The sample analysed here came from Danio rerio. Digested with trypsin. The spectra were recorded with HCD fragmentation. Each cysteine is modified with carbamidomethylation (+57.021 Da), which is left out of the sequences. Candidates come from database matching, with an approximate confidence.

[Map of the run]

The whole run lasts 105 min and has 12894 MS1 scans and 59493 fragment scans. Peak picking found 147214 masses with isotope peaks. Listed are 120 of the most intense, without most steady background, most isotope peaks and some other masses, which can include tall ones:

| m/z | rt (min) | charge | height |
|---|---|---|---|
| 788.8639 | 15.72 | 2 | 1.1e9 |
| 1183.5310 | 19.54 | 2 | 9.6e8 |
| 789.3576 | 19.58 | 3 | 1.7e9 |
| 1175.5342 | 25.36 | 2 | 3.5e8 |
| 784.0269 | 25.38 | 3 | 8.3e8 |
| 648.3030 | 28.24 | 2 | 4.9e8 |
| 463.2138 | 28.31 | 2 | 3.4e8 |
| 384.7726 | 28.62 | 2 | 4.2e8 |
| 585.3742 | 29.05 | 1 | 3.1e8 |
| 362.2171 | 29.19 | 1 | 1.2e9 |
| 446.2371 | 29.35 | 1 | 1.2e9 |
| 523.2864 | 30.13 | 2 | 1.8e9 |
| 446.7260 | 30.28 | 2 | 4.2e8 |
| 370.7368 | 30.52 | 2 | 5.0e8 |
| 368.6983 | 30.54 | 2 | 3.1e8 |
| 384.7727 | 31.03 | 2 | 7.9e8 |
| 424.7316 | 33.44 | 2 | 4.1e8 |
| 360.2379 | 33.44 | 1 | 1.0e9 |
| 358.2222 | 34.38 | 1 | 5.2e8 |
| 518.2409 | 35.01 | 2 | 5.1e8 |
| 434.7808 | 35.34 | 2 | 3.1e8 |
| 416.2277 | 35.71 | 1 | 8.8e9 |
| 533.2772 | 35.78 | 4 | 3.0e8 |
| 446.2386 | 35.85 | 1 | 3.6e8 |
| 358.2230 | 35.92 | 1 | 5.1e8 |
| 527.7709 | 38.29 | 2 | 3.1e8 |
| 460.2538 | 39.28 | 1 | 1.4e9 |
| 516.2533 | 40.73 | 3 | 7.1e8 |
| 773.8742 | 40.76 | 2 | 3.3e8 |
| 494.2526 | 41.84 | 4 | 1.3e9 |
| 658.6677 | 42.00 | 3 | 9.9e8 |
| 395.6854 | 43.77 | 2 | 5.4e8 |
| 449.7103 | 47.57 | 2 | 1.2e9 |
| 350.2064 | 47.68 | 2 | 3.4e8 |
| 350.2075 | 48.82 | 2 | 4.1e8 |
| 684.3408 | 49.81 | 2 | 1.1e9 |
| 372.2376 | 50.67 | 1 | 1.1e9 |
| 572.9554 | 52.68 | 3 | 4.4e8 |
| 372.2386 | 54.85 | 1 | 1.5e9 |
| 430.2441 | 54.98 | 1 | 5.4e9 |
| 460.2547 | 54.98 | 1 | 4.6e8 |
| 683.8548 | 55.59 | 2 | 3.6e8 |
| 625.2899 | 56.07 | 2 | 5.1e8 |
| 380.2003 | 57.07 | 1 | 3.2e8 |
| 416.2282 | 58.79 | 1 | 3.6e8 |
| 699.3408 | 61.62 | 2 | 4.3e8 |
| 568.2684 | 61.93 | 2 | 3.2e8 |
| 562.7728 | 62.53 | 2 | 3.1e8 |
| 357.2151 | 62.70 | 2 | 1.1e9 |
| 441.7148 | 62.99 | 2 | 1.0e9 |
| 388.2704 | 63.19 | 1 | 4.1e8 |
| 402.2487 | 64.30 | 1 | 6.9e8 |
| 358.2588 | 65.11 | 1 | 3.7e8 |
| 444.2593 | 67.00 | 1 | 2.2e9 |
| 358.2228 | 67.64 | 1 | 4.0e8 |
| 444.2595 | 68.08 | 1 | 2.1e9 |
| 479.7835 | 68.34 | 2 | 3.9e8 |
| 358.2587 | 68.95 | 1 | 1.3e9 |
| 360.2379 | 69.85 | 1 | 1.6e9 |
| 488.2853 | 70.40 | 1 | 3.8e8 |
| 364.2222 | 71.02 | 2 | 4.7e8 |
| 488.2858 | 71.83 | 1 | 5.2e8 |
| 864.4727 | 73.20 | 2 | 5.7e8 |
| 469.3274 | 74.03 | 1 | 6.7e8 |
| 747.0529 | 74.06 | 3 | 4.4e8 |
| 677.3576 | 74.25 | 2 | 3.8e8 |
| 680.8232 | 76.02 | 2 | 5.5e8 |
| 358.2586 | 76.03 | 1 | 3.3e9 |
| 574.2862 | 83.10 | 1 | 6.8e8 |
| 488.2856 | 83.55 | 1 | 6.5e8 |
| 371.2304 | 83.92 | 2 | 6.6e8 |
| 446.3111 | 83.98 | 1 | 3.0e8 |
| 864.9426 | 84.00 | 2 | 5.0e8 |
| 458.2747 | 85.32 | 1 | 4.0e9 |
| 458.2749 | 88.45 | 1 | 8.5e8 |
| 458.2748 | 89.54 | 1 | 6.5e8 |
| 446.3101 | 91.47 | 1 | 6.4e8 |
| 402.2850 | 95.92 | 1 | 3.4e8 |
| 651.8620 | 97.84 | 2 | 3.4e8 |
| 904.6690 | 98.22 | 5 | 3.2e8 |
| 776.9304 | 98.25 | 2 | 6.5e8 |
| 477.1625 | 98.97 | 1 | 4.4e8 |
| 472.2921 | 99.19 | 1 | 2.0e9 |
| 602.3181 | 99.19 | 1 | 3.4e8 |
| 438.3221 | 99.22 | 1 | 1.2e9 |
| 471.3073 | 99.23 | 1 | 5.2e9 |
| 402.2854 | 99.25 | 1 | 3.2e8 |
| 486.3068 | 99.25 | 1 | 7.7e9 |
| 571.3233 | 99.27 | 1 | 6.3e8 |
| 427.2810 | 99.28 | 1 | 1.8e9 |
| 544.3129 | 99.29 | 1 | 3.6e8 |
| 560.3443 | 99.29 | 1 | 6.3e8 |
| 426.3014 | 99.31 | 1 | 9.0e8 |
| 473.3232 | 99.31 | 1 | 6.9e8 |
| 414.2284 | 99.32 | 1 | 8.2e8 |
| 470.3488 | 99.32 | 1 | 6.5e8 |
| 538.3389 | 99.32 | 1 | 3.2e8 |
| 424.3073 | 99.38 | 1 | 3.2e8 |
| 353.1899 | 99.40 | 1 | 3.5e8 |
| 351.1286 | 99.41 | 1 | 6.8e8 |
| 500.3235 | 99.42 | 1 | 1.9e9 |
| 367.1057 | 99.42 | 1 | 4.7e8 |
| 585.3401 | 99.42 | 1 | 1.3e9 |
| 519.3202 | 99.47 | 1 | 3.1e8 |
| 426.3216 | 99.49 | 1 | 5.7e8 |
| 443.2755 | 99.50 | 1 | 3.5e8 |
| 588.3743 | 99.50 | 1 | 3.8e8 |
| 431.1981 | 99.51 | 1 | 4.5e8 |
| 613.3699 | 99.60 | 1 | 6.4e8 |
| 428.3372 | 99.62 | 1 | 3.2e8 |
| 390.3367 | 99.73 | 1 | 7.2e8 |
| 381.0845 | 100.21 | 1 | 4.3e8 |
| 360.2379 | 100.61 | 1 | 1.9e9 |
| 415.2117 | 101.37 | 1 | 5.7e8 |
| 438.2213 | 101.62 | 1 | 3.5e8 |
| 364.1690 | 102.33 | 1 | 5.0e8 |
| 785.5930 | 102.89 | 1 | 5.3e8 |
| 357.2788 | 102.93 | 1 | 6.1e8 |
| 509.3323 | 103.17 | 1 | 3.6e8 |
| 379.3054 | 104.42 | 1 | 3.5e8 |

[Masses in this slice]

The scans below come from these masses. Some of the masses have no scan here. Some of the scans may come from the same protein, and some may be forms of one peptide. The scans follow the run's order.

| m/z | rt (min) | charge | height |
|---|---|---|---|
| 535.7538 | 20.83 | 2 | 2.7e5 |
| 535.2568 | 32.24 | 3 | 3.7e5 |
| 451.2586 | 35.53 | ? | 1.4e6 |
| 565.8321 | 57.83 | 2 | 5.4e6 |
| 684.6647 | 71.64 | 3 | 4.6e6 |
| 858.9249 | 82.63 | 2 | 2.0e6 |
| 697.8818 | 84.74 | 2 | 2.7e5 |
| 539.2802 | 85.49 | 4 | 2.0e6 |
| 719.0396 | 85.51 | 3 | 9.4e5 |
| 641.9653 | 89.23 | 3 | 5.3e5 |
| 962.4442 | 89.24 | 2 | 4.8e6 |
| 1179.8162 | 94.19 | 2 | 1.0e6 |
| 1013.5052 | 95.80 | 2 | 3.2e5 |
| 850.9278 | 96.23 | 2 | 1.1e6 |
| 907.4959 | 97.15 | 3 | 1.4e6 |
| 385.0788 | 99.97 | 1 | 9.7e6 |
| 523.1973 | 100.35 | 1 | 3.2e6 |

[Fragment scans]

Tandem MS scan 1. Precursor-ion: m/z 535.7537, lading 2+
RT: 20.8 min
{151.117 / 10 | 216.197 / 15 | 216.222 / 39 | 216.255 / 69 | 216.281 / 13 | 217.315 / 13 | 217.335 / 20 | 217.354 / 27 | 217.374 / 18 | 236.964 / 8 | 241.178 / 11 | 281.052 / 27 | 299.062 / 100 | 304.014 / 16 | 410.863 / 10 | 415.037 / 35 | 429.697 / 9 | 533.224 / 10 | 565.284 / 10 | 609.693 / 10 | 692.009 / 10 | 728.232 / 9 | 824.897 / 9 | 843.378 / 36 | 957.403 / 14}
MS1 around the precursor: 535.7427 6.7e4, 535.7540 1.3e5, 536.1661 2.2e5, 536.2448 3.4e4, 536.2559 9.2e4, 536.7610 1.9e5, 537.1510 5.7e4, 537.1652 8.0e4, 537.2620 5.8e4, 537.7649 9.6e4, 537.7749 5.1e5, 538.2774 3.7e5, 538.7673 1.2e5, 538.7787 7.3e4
Fragment annotation:
- y5, 565.284
- y7, 843.378
- y8, 957.403
Peptide: INYDTTESK
Certainty: probable, 90%
Alternative assignments: none
Protein: U1 small nuclear ribonucleoprotein 70 kDa (snrnp70, Q6DRE8)

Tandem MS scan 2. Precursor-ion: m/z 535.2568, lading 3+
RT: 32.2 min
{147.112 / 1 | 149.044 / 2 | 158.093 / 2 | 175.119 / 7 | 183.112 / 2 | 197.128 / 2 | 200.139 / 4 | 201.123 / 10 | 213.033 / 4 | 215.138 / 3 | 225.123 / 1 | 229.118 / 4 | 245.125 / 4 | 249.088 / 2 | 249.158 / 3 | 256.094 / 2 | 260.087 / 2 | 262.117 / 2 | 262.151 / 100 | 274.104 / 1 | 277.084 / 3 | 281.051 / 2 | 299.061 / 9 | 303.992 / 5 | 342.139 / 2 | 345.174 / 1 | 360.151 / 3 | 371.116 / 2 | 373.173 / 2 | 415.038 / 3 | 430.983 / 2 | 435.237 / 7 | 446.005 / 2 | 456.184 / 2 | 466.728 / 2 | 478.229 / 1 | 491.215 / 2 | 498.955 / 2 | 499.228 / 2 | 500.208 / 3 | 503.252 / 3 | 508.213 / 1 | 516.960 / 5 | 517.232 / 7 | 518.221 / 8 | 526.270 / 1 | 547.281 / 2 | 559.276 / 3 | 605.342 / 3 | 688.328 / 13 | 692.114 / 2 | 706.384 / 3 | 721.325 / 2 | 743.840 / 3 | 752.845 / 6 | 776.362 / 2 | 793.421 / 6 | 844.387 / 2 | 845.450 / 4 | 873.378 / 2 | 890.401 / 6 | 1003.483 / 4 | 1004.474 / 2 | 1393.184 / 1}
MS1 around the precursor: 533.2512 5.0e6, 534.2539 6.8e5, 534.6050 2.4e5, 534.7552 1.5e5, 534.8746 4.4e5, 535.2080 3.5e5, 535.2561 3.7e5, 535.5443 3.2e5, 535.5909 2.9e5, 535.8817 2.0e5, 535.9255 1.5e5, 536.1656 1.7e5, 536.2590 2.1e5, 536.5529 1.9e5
Fragment annotation:
- y1, 147.112
- y4, 547.281
- y6, 776.362
- y7, 890.401
- y8, 1003.483
- y12^2, 688.328
- y13^2, 752.845
- b2, 229.118
- b4, 373.173
- y7-NH3, 873.378
- y13-H2O^2, 743.840
- a2, 201.123
Peptide: VEGSDLLNNDERDK
Certainty: confident, 99%
Alternative assignments: none
Protein: Sodium/potassium-transporting ATPase subunit beta (atp1b3b, Q9DGI4)

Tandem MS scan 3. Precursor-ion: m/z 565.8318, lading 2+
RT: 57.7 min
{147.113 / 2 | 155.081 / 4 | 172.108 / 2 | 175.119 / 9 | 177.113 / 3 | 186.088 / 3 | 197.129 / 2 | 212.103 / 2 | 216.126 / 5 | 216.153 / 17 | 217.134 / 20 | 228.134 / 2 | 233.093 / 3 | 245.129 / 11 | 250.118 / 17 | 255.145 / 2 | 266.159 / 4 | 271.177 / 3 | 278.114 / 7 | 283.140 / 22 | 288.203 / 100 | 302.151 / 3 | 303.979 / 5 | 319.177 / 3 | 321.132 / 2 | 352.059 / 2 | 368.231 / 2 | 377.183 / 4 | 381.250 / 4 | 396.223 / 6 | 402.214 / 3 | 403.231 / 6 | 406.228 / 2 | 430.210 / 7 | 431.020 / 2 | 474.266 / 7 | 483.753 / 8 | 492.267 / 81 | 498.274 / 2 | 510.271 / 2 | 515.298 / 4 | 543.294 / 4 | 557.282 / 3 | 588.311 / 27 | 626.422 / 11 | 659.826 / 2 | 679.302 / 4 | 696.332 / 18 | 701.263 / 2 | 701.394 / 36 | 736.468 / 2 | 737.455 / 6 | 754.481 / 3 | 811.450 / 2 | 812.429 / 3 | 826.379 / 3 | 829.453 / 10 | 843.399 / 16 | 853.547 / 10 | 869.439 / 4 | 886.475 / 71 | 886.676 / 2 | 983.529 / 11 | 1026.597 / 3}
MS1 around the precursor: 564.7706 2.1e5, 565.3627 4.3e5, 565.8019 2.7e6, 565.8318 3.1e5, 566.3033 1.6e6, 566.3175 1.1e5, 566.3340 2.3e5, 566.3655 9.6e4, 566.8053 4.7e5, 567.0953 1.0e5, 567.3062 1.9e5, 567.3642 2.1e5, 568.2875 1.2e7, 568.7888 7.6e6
Fragment annotation:
- y1, 147.113
- y6, 626.422
- y7, 754.481
- y8, 853.547
- b2, 278.114
- b3, 377.183
- y7-NH3, 737.455
- a2, 250.118
Peptide: NYVQPLVAVK
Certainty: probable, 90%
Alternative assignments: none
Protein: Sodium/potassium-transporting ATPase subunit beta (atp1b3b, Q9DGI4)
Likely co-fragmented peptide: FPGQLNADLR/2 at m/z 565.80, with y1 175.119, b2 245.129, y2 288.203, b3 302.151, y3 403.231, b4 430.210, y4 474.266, b5 543.294, y5 588.311, y6 701.394, y7 829.453, b8 843.399, y8 886.475, y9 983.529

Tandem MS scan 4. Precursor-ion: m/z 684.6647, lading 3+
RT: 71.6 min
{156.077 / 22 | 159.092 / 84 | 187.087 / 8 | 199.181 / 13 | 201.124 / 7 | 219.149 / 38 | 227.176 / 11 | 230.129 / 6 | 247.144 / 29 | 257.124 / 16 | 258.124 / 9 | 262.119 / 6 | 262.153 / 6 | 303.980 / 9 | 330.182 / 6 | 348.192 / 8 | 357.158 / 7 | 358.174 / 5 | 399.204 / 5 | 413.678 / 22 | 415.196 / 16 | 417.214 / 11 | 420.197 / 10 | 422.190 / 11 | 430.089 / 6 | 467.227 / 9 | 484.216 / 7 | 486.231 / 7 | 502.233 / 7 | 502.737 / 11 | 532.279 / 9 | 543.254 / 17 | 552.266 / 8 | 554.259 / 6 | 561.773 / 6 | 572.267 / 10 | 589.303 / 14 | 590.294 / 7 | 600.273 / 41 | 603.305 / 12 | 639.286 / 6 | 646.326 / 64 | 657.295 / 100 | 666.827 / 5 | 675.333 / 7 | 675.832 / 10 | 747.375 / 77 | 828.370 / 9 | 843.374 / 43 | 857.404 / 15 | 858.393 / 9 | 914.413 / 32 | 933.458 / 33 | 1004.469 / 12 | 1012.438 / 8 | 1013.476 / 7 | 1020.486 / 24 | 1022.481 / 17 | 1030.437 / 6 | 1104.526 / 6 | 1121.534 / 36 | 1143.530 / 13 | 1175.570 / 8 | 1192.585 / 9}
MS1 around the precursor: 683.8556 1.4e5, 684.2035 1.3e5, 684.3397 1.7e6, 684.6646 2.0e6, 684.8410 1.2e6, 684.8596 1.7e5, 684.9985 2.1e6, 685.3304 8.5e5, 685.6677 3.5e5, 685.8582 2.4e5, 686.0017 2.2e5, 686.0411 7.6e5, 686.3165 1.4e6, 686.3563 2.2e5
Fragment annotation: no ion series assigned
Peptide: unidentified
A peptide near this m/z would explain some peaks: VFTSWTGGGAAASR/2 at m/z 684.34, with b2 247.144, y2 262.153, b3 348.192, y7 589.303, y8 646.326, y9 747.375, y10 933.458, y11 1020.486, y12 1121.534

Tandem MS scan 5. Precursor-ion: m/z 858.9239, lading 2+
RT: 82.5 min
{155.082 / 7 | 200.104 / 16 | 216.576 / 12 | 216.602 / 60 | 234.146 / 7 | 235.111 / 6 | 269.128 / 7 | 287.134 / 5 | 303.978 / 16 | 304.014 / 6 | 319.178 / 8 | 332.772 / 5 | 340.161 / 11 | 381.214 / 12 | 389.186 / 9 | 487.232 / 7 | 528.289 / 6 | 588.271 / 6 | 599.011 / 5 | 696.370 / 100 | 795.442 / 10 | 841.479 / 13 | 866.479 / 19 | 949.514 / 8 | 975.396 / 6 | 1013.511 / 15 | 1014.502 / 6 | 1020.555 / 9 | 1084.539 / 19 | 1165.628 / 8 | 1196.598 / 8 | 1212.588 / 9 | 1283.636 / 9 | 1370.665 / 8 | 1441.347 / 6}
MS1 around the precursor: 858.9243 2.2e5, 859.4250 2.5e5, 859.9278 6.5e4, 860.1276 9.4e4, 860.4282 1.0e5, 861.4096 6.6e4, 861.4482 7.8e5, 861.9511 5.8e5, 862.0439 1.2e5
Fragment annotation:
- y2, 234.146
- y3, 381.214
- y4, 528.289
- y6, 696.370
- y7, 795.442
- y8, 866.479
- y9, 1013.511
- y10, 1084.539
- y11, 1212.588
- y12, 1283.636
- y13, 1370.665
- b3, 200.104
- y9-CH4SO, 949.514
- y10-CH4SO, 1020.555
- b6-H2O, 487.232
- int(SAQ), 287.134
- int(AM[Oxidation]AV), 389.186
Peptide: GAAFSAQAM[Oxidation]AVPAFFSK
Certainty: confident, 99%
Alternative assignments: none
Protein: Green-sensitive opsin-1 (opn1mw1, Q9W6A5)

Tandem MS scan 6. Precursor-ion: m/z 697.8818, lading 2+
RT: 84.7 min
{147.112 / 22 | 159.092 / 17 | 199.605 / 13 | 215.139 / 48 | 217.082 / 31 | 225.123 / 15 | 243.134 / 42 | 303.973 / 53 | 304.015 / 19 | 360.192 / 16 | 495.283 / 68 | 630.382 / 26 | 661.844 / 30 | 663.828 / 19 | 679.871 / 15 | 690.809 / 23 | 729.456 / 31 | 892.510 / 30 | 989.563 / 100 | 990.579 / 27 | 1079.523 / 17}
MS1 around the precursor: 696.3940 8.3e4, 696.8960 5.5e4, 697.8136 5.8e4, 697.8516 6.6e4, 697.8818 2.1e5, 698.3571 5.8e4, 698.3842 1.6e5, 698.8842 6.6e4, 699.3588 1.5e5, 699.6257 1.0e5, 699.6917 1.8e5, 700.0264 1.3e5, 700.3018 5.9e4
Fragment annotation:
- y1, 147.112
- y5, 630.382
- y6, 729.456
- y7, 892.510
- y8, 989.563
- y8^2, 495.283
- b2, 243.134
- b2-H2O, 225.123
- a2, 215.139
- int(PYV), 360.192
Peptide: EIYPYVIQELK
Certainty: confident, 99%
Alternative assignments: none
Protein: a variant or close relative of Cytochrome c oxidase subunit 5A, mitochondrial (cox5aa, Q4VBU7)

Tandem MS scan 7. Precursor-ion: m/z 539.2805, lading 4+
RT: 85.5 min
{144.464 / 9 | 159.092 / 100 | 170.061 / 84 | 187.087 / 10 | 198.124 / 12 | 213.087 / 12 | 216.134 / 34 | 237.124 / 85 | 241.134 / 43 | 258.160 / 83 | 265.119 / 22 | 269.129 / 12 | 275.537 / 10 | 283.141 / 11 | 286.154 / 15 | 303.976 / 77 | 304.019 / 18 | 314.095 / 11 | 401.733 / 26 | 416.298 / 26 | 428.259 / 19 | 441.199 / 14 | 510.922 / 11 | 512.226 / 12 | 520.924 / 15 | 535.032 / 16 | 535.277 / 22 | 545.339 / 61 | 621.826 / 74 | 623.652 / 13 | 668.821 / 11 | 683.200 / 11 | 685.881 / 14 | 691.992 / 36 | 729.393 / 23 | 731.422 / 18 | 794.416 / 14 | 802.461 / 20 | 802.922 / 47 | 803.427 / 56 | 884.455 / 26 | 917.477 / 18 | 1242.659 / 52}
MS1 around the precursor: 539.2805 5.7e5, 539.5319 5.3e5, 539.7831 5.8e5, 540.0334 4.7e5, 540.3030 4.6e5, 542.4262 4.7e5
Fragment annotation:
- y3, 416.298
- y4, 545.339
- y5, 731.422
- y6, 802.461
- y6^2, 401.733
- y7, 917.477
- y10, 1242.659
- y10^2, 621.826
- y11^2, 685.881
- y12^2, 729.393
- y13^2, 802.922
- y14^2, 884.455
- y15^3, 623.652
- b2, 286.154
- y13-NH3^2, 794.416
- a2, 258.160
- precursor-NH3^4, 535.032
- int(SK-H2O), 198.124
- int(PD), 213.087
- int(SK), 216.134
- int(TY-CO), 237.124
- int(TY), 265.119
- int(PDID), 441.199
- Imm-W, 159.092
- y13^2 M+1, 803.427
Peptide: WVTYFSKPDIDAWELRK
Certainty: possible, 50%
Alternative assignments: WVTYFSKPDLDAWELRK (possible, 50%)
I/L variants: identical fragment masses.
Protein: Cytochrome c oxidase subunit 5A, mitochondrial (cox5aa, Q4VBU7)

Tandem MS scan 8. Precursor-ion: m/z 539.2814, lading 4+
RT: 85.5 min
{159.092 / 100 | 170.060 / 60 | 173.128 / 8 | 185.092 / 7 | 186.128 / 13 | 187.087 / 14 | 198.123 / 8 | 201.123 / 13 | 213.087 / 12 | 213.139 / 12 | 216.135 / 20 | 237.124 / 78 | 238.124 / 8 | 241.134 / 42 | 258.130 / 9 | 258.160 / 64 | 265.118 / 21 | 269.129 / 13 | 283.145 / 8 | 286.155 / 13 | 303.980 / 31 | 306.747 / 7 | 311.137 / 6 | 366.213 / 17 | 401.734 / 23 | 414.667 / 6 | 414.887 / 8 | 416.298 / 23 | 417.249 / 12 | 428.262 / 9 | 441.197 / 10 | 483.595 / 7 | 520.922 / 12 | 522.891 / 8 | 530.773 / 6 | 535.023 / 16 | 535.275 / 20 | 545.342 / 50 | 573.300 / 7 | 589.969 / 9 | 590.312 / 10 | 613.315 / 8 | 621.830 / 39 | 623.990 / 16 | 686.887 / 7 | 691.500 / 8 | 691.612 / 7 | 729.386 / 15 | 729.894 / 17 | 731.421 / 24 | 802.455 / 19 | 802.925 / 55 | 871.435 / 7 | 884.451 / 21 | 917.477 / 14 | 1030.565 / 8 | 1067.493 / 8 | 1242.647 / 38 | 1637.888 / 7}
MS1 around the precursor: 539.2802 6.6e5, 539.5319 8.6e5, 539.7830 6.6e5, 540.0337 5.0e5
Fragment annotation:
- y3, 416.298
- y4, 545.342
- y5, 731.421
- y5^2, 366.213
- y6, 802.455
- y6^2, 401.734
- y7, 917.477
- y8, 1030.565
- y9^2, 573.300
- y10, 1242.647
- y10^2, 621.830
- y10^3, 414.887
- y12^2, 729.386
- y13^2, 802.925
- y14^2, 884.451
- y14^3, 589.969
- b2, 286.155
- y10-NH3^2, 613.315
- a2, 258.160
- precursor-NH3^4, 535.023
- int(VT-CO), 173.128
- int(PD-CO), 185.092
- int(SK-H2O), 198.123
- int(VT), 201.123
- int(PD), 213.087
- int(SK), 216.135
- int(TY-CO), 237.124
- int(TY), 265.118
- int(YF-CO), 283.145
- int(YF), 311.137
- int(PDID), 441.197
- Imm-W, 159.092
- precursor-NH3^4 M+1, 535.275
Peptide: WVTYFSKPDIDAWELRK
Certainty: possible, 50%
Alternative assignments: WVTYFSKPDLDAWELRK (possible, 50%)
I/L variants: identical fragment masses.
Protein: Cytochrome c oxidase subunit 5A, mitochondrial (cox5aa, Q4VBU7)

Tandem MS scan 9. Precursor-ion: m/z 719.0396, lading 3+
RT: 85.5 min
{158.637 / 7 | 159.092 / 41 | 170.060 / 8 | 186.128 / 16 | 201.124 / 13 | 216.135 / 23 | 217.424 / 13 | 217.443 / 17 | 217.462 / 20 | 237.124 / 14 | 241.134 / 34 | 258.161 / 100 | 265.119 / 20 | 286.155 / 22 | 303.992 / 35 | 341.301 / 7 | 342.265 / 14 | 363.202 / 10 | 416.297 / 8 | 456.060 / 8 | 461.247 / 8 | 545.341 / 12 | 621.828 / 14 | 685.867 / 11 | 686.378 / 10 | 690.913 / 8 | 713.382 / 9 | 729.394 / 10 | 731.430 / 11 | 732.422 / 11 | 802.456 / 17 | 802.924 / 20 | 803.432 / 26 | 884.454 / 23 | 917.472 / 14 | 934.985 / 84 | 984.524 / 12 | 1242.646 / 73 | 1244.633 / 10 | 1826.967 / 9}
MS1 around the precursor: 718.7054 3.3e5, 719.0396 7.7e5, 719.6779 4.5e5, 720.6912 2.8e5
Fragment annotation:
- y3, 416.297
- y4, 545.341
- y5, 731.430
- y6, 802.456
- y7, 917.472
- y10, 1242.646
- y10^2, 621.828
- y11^2, 685.867
- y12^2, 729.394
- y13^2, 802.924
- y14^2, 884.454
- y15^2, 934.985
- y16^2, 984.524
- b2, 286.155
- a2, 258.161
- int(VT), 201.124
- int(SK), 216.135
- int(TY-CO), 237.124
- int(TY), 265.119
- int(FSK), 363.202
- Imm-W, 159.092
- y13^2 M+1, 803.432
Peptide: WVTYFSKPDIDAWELRK with an M+1 precursor
Certainty: likely, 70%
Alternative assignments: WVTYFSKPDLDAWELRK with an M+1 precursor (unlikely, 30%)
I/L variants: identical fragment masses.
Protein: Cytochrome c oxidase subunit 5A, mitochondrial (cox5aa, Q4VBU7)

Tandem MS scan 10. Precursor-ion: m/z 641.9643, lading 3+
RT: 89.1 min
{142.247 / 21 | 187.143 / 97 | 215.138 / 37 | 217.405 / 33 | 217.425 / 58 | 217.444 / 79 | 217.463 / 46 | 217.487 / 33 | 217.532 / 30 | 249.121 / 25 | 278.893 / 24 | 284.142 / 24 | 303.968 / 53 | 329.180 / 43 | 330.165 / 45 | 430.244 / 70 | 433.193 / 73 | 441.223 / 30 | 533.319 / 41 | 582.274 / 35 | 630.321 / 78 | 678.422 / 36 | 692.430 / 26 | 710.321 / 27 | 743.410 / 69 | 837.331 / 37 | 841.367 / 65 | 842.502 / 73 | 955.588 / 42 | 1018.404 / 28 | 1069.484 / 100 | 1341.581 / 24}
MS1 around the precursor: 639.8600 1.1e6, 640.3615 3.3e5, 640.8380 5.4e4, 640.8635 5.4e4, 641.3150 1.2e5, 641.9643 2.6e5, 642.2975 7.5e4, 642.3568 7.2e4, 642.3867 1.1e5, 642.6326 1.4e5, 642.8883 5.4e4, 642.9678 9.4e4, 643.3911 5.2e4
Fragment annotation:
- y3, 430.244
- y5, 630.321
- y6, 743.410
- b8, 1018.404
- b7-H2O, 837.331
Peptide: SPYDYTQYYLAEPWK
Certainty: probable, 90%
Alternative assignments: none
Protein: Green-sensitive opsin-1 (opn1mw1, Q9W6A5)
Likely co-fragmented peptide: TLDLMQMEFR/2 at m/z 642.31, with b2 215.138, b3 330.165, y4 582.274, y6 841.367, y8 1069.484

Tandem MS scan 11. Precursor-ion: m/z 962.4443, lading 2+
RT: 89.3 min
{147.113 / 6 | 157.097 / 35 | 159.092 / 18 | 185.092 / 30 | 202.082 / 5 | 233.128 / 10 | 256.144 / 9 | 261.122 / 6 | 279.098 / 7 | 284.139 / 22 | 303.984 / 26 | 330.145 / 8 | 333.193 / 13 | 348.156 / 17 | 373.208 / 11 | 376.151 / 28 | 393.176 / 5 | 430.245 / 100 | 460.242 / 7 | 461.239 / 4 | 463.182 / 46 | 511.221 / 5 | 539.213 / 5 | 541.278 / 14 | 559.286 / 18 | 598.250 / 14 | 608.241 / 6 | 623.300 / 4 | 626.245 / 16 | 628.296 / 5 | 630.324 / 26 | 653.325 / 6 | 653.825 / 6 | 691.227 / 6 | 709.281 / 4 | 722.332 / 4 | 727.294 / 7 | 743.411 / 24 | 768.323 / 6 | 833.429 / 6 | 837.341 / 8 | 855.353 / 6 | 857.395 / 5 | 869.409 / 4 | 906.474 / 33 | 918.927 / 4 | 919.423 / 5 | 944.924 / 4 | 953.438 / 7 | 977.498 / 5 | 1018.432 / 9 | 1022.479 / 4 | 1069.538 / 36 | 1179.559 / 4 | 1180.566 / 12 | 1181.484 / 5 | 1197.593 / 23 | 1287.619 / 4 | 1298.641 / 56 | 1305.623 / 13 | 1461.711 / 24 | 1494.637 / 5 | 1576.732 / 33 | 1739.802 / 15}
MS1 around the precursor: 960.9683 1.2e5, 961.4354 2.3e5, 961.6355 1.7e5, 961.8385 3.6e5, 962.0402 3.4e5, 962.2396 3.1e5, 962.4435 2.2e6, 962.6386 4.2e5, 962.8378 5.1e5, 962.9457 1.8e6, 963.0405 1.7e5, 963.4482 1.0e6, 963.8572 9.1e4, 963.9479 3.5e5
The same neutral mass as scan 10, in a different charge state and at about the same time. The peaks in common include scan 10's y3, y5 and y6.
Fragment annotation:
- y1, 147.113
- y2, 333.193
- y3, 430.245
- y4, 559.286
- y5, 630.324
- y6, 743.411
- y7, 906.474
- y8, 1069.538
- y9, 1197.593
- y10, 1298.641
- y11, 1461.711
- y12, 1576.732
- y13, 1739.802
- y14^2, 918.927
- b2, 185.092
- b3, 348.156
- b4, 463.182
- b5, 626.245
- b6, 727.294
- b7, 855.353
- b9, 1181.484
- b12, 1494.637
- y4-H2O, 541.278
- y9-NH3, 1180.566
- b3-H2O, 330.145
- b5-H2O, 608.241
- b6-H2O, 709.281
- b7-H2O, 837.341
- a2, 157.097
- a5, 598.250
- precursor-H2O^2, 953.438
- int(PY-CO), 233.128
- int(PW-CO), 256.144
- int(PY), 261.122
- int(YD), 279.098
- int(PW), 284.139
- int(PYD), 376.151
- int(YTQ), 393.176
- int(PYDY), 539.213
- int(PYDYTQ), 768.323
- Imm-W, 159.092
- y14^2 M+1, 919.423
Peptide: SPYDYTQYYLAEPWK
Certainty: confident, 99%
Alternative assignments: none
Protein: Green-sensitive opsin-1 (opn1mw1, Q9W6A5)

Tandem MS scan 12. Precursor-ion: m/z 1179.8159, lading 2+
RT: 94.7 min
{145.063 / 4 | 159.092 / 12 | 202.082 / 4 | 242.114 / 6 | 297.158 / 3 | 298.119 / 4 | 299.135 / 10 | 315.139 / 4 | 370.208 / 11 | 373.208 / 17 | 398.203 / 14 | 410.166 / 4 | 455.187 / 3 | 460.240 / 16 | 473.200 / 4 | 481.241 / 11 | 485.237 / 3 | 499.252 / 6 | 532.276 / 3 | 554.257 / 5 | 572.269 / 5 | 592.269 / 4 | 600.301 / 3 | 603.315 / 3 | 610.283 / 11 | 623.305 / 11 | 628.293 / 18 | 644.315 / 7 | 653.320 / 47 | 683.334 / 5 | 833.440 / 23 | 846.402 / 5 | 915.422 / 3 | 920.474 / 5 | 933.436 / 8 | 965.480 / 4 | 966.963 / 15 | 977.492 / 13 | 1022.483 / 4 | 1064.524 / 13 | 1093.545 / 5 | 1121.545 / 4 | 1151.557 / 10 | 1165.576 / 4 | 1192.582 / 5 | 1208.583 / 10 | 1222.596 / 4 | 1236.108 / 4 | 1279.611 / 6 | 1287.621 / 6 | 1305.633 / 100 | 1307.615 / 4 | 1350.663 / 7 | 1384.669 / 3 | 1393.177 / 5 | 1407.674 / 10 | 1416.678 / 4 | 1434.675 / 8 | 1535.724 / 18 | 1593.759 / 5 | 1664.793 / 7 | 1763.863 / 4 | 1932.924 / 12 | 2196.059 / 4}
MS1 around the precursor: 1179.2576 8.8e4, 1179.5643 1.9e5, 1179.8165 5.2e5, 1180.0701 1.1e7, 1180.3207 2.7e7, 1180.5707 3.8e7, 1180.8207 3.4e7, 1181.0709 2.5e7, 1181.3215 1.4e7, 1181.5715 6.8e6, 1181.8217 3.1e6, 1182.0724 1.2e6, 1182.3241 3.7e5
Fragment annotation: no ion series assigned
Peptide: none found

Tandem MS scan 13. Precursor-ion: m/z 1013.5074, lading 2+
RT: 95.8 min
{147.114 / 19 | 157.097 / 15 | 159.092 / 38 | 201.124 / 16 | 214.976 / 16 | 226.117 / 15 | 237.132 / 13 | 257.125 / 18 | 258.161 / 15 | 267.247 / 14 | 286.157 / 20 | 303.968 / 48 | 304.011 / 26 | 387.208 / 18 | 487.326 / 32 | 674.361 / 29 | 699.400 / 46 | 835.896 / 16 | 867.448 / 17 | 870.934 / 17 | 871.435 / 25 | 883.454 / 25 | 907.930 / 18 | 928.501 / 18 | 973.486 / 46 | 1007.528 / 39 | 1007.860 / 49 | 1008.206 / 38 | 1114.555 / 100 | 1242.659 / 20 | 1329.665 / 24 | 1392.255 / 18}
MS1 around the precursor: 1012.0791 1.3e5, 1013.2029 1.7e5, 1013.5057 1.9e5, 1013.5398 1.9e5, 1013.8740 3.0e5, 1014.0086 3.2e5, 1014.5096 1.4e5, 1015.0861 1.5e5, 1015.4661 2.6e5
Fragment annotation:
- y5, 674.361
- y9, 1114.555
- y10, 1242.659
- y11, 1329.665
- y14^2, 870.934
- b2, 286.157
- b3, 387.208
- a2, 258.161
- Imm-W, 159.092
- y14^2 M+1, 871.435
Peptide: WVTYFSKPDIDAWELR
Certainty: possible, 45%
Alternative assignments: WVTYFSKPDLDAWELR (possible, 45%)
I/L variants: identical fragment masses.
Protein: Cytochrome c oxidase subunit 5A, mitochondrial (cox5aa, Q4VBU7)

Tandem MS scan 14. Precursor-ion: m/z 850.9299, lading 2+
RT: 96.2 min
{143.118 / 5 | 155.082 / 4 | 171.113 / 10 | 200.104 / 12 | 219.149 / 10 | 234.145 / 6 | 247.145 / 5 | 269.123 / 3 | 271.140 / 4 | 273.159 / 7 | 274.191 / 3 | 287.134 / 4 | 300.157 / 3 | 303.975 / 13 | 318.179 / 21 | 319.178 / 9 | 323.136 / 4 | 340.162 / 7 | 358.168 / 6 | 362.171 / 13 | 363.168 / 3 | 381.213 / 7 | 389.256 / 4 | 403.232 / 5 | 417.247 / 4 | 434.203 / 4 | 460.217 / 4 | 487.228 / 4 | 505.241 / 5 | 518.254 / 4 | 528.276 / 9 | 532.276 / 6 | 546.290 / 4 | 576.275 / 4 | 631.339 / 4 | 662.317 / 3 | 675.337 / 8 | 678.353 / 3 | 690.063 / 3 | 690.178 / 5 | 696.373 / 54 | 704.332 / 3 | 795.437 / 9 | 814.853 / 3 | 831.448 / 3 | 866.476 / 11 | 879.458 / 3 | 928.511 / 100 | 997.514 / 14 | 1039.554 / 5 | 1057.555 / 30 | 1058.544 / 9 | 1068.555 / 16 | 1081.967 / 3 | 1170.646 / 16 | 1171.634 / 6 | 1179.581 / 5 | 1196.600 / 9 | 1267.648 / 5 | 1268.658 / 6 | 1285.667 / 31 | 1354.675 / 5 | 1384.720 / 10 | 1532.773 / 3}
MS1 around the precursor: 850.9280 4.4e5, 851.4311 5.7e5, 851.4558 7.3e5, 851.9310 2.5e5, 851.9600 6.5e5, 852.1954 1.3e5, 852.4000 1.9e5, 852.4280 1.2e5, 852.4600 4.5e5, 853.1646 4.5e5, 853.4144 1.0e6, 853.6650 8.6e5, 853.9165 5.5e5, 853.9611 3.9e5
Relative to scan 5, this peptide measures about 15.99 Da lighter. The peaks in common include that scan's b3, y2, y3, y4, y6, y7 and y8. Moved by the same mass: scan 5's y9 to 997.514, y10 to 1068.555, y11 to 1196.600, y12 to 1267.648, y13 to 1354.675.
Fragment annotation:
- y2, 234.145
- y3, 381.213
- y4, 528.276
- y6, 696.373
- y7, 795.437
- y8, 866.476
- y9, 997.514
- y10, 1068.555
- y11, 1196.600
- y12, 1267.648
- y13, 1354.675
- b3, 200.104
- b5, 434.203
- b6, 505.241
- b8, 704.332
- y6-H2O, 678.353
- y11-NH3, 1179.581
- b6-H2O, 487.228
- int(SAQ-H2O), 269.123
- int(AQA), 271.140
- int(SAQ), 287.134
- y12 M+1, 1268.658
Peptide: GAAFSAQAMAVPAFFSK
Certainty: confident, 99%
Alternative assignments: none
Protein: Green-sensitive opsin-1 (opn1mw1, Q9W6A5)
Likely co-fragmented peptide: AVFVDLEPTVIDEVR/2 at m/z 851.46, with b2 171.113, b3 318.179, y3 403.232, b4 417.247, y4 518.254, b5 532.276, y5 631.339, y8 928.511, y9 1057.555, y11 1285.667

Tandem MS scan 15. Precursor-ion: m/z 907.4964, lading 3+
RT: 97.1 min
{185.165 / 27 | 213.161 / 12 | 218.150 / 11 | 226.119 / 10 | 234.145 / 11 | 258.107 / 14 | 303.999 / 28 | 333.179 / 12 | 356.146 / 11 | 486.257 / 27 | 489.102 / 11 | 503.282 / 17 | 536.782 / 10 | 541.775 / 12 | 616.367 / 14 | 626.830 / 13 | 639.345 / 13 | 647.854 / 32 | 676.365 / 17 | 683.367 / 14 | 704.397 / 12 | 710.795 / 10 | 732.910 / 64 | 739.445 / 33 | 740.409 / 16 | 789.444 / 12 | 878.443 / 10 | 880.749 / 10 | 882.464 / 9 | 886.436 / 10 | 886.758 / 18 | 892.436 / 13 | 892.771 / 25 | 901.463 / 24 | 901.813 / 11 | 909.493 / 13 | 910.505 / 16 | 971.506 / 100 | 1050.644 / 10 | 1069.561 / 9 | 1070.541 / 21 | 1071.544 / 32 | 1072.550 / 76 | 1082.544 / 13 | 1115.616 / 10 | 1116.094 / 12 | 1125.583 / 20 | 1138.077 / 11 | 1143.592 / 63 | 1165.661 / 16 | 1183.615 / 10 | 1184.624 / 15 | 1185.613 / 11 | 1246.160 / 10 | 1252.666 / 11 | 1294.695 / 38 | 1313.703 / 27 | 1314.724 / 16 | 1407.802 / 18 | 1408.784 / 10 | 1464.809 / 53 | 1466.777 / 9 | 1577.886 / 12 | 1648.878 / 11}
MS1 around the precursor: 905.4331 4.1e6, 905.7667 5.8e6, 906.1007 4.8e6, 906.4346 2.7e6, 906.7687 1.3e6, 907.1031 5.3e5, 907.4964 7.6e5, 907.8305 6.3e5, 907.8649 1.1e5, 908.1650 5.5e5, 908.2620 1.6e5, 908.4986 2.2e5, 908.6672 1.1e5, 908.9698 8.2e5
Fragment annotation:
- y2, 218.150
- y3, 333.179
- y5, 503.282
- y6, 616.367
- y9, 971.506
- y9^2, 486.257
- y10, 1072.550
- y10^2, 536.782
- y11, 1143.592
- y13, 1313.703
- y20^2, 1069.561
- b2, 213.161
- b6, 739.445
- b9, 1050.644
- b10, 1165.661
- b11, 1294.695
- b11^2, 647.854
- b12, 1407.802
- b12^2, 704.397
- b13, 1464.809
- b13^2, 732.910
- b14, 1577.886
- b14^2, 789.444
- y11-H2O, 1125.583
- y14-H2O, 1408.784
- y23-NH3^2, 1246.160
- b11-NH3^2, 639.345
- a2, 185.165
- precursor-NH3^3, 901.813
- int(QE), 258.107
- int(PEE), 356.146
Peptide: VIQELRPTLDELGIATPEELGIDKA
Certainty: confident, 99%
Alternative assignments: none
Protein: Cytochrome c oxidase subunit 5A, mitochondrial (cox5aa, Q4VBU7)

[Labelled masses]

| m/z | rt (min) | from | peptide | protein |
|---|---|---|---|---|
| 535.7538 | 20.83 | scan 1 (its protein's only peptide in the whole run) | INYDTTESK | snrnp70 (rests on one peptide) |
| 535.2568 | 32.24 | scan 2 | VEGSDLLNNDERDK | atp1b3b |
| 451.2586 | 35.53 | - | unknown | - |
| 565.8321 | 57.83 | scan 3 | NYVQPLVAVK | atp1b3b |
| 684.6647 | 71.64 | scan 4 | unknown | - |
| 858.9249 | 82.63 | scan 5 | GAAFSAQAM[Oxidation]AVPAFFSK | opn1mw1 |
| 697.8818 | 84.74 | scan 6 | EIYPYVIQELK | a variant or close relative of cox5aa |
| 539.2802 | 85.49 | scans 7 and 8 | WVTYFSKPDIDAWELRK (I or L uncertain) | cox5aa |
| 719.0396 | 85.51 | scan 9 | WVTYFSKPDIDAWELRK with an M+1 precursor (I or L uncertain) | cox5aa |
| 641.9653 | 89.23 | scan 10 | SPYDYTQYYLAEPWK | opn1mw1 |
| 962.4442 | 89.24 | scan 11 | SPYDYTQYYLAEPWK | opn1mw1 |
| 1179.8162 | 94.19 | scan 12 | unknown | - |
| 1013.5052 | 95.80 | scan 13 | WVTYFSKPDIDAWELR (I or L uncertain) | cox5aa |
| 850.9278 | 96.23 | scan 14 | GAAFSAQAMAVPAFFSK | opn1mw1 |
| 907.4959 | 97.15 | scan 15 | VIQELRPTLDELGIATPEELGIDKA | cox5aa |
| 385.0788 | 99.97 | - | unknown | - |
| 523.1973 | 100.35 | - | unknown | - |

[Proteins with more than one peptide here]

- Scans 2 and 3: 2 peptides of Sodium/potassium-transporting ATPase subunit beta (atp1b3b, Q9DGI4). These scans cover residues 222-231 and 249-262 of its 275 residues.
- Scans 5, 10, 11 and 14: 2 peptides of Green-sensitive opsin-1 (opn1mw1, Q9W6A5). These scans cover residues 22-36 and 280-296 of its 349 residues.
- Scans 6, 7, 8, 9, 13 and 15: 4 peptides of Cytochrome c oxidase subunit 5A, mitochondrial (cox5aa, Q4VBU7) or of its close relatives.